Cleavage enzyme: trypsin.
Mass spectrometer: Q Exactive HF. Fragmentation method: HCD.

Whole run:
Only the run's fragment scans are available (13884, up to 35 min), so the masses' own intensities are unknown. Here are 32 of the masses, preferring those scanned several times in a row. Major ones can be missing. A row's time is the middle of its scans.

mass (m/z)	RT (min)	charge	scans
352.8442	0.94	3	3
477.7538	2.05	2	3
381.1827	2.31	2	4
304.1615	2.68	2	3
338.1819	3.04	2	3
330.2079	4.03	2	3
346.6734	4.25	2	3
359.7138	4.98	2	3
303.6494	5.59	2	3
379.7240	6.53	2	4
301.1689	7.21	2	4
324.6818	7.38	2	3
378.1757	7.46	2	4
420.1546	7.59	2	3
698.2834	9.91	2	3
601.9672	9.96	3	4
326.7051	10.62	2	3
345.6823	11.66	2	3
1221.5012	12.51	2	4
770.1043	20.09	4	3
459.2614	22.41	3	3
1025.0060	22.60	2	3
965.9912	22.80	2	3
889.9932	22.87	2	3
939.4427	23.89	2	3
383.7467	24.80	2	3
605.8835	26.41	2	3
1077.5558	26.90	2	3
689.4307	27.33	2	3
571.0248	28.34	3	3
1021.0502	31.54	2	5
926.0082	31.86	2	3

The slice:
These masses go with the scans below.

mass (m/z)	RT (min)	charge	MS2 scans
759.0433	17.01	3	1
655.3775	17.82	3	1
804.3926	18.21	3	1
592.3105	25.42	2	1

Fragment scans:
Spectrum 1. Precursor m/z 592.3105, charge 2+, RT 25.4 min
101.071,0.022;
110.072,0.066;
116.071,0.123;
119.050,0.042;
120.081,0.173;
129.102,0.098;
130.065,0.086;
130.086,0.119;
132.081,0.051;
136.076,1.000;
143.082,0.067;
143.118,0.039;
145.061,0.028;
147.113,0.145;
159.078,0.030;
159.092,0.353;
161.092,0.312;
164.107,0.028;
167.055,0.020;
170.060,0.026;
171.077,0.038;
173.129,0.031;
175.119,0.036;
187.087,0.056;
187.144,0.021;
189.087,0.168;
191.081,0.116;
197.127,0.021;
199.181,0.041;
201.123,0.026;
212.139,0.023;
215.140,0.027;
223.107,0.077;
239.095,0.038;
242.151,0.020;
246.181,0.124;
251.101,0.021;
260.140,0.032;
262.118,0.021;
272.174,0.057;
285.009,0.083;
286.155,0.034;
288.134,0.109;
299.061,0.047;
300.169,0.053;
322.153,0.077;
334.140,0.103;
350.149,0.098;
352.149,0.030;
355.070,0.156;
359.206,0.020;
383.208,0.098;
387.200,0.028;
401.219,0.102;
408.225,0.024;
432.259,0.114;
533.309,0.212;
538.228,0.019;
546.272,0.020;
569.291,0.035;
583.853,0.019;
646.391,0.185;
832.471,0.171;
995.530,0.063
Suggested sequence: TSYWITWVK (confident)
Annotated peaks: y1-18 = 129.10, y1-17 = 130.09, Y immonium = 136.08, y1 = 147.11, W immonium = 159.09, a2 = 161.09, b2-18 = 171.08, int IT-28 = 187.14, b2 = 189.09, int IT-18 = 197.13, int IT = 215.14, int SY-28 = 223.11, y2 = 246.18, int SY = 251.10, int TW-28 = 260.14, int WI-28 = 272.17, int WV = 286.16, int TW = 288.13, int WI = 300.17, int YW-28 = 322.15, b3-18 = 334.14, int YW = 350.15, b3 = 352.15, int WIT-18 = 383.21, int TWV = 387.20, int WIT = 401.22, y6-17^2+ = 408.23, y3 = 432.26, y4 = 533.31, b4 = 538.23, y5 = 646.39, y6 = 832.47, y7 = 995.53

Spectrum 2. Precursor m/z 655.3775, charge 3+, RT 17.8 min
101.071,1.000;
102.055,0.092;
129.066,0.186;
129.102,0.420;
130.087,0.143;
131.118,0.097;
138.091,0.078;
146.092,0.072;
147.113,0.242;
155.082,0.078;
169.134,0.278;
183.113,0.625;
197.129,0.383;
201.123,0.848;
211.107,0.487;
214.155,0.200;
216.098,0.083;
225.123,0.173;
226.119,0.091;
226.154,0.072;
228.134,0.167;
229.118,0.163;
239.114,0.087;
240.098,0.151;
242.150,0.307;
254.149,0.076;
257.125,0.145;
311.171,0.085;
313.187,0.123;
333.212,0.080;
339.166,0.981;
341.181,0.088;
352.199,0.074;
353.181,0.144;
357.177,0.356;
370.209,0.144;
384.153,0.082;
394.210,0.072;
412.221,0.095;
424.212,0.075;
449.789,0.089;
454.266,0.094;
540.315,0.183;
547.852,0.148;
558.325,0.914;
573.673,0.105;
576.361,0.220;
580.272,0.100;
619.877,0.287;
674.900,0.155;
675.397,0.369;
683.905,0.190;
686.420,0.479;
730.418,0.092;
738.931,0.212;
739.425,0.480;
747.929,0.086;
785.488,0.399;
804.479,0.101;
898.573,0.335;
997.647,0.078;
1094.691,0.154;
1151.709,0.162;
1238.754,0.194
Suggested sequence: EVQLQQSGPVLVKPGASVK (confident)
Annotated peaks: Q immonium = 101.07, a1 = 102.06, int GA = 129.07, y1-18 = 129.10, y1-17 = 130.09, y1 = 147.11, int GP = 155.08, int PV-28 = 169.13, int PV = 197.13, a2 = 201.12, b2-18 = 211.11, int QL-28 = 214.16, int QS = 216.10, int PGA = 226.12, int KP = 226.15, int VQ = 228.13, b2 = 229.12, int QL = 242.15, int GPV = 254.15, int QQ = 257.13, y3 = 333.21, b3-18 = 339.17, int SGPV = 341.18, b3 = 357.18, int QLQ = 370.21, int PGASV = 412.22, y9^2+ = 449.79, y6-18 = 540.32, y11^2+ = 547.85, y6 = 558.33, y12^2+ = 576.36, y13^2+ = 619.88, y14-18^2+ = 674.90, y14-17^2+ = 675.40, y14^2+ = 683.91, y7 = 686.42, y15-18^2+ = 738.93, y15-17^2+ = 739.43, y15^2+ = 747.93, y8 = 785.49, y16^2+ = 804.48, y9 = 898.57, y10 = 997.65, y11 = 1094.69, y12 = 1151.71, y13 = 1238.75

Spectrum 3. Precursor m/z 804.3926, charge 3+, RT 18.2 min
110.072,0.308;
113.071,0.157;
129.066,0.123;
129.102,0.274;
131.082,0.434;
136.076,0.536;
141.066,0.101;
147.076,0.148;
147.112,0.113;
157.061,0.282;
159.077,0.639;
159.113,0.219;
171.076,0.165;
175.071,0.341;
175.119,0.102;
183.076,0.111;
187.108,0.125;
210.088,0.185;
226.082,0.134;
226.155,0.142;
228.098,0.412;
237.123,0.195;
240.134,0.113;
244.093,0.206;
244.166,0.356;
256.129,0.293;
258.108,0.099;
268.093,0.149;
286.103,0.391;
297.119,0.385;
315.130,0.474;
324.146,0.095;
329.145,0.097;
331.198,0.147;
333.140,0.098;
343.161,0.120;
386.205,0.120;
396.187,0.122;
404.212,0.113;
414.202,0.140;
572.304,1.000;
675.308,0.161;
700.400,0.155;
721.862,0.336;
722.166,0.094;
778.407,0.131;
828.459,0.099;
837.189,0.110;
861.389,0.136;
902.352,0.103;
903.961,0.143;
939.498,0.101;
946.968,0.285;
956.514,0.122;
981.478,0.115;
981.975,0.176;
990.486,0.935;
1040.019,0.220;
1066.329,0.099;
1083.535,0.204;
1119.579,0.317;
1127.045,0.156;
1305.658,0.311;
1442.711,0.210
Suggested sequence: GTSSTTITGKKCQSWAAM[Oxidation]FPHR (possible)
Annotated peaks: H immonium = 110.07, a2 = 131.08, b2-18 = 141.07, b2 = 159.08, y1 = 175.12, b3-18 = 228.10, b4-18 = 315.13, b4 = 333.14, y11^2+ = 675.31, y18^2+ = 1040.02, y19^2+ = 1083.54, y20^2+ = 1127.05

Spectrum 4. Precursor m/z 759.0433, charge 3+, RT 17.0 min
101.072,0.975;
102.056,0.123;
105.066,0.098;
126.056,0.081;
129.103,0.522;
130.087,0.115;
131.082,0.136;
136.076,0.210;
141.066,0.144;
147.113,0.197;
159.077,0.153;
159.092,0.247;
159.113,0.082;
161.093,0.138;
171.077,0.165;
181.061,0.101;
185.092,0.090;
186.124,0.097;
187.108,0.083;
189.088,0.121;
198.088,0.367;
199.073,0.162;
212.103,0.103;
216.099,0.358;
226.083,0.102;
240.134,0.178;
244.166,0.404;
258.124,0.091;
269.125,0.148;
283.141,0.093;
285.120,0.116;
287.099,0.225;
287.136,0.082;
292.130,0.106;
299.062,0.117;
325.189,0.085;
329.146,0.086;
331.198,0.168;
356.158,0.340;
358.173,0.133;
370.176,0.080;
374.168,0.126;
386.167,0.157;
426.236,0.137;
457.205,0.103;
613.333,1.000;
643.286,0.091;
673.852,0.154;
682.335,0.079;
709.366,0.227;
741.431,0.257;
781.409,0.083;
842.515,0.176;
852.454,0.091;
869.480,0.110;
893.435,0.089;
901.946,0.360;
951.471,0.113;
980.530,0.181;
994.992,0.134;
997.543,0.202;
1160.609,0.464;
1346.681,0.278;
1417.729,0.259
Suggested sequence: ASQNVGSDVAWYQQKPGQSPK (confident)
Annotated peaks: Q immonium = 101.07, y1-18 = 129.10, y1-17 = 130.09, a2 = 131.08, Y immonium = 136.08, b2-18 = 141.07, y1 = 147.11, b2 = 159.08, W immonium = 159.09, int SP = 185.09, int SQ-18 = 198.09, int SQ = 216.10, y2 = 244.17, int AW = 258.12, b3-18 = 269.13, int PGQ = 283.14, b3 = 287.14, int YQ = 292.13, y3 = 331.20, int NVGS = 358.17, int PGQS = 370.18, y8-18^2+ = 426.24, y6 = 613.33, y11^2+ = 673.85, y12^2+ = 709.37, y7 = 741.43, y8-17 = 852.45, y8 = 869.48, y9-17 = 980.53, y18^2+ = 994.99, y9 = 997.54, y10 = 1160.61, y11 = 1346.68, y12 = 1417.73

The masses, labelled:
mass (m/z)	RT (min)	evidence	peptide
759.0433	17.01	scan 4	ASQNVGSDVAWYQQKPGQSPK
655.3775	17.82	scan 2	EVQLQQSGPVLVKPGASVK
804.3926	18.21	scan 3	GTSSTTITGKKCQSWAAM[Oxidation]FPHR (uncertain)
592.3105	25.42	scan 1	TSYWITWVK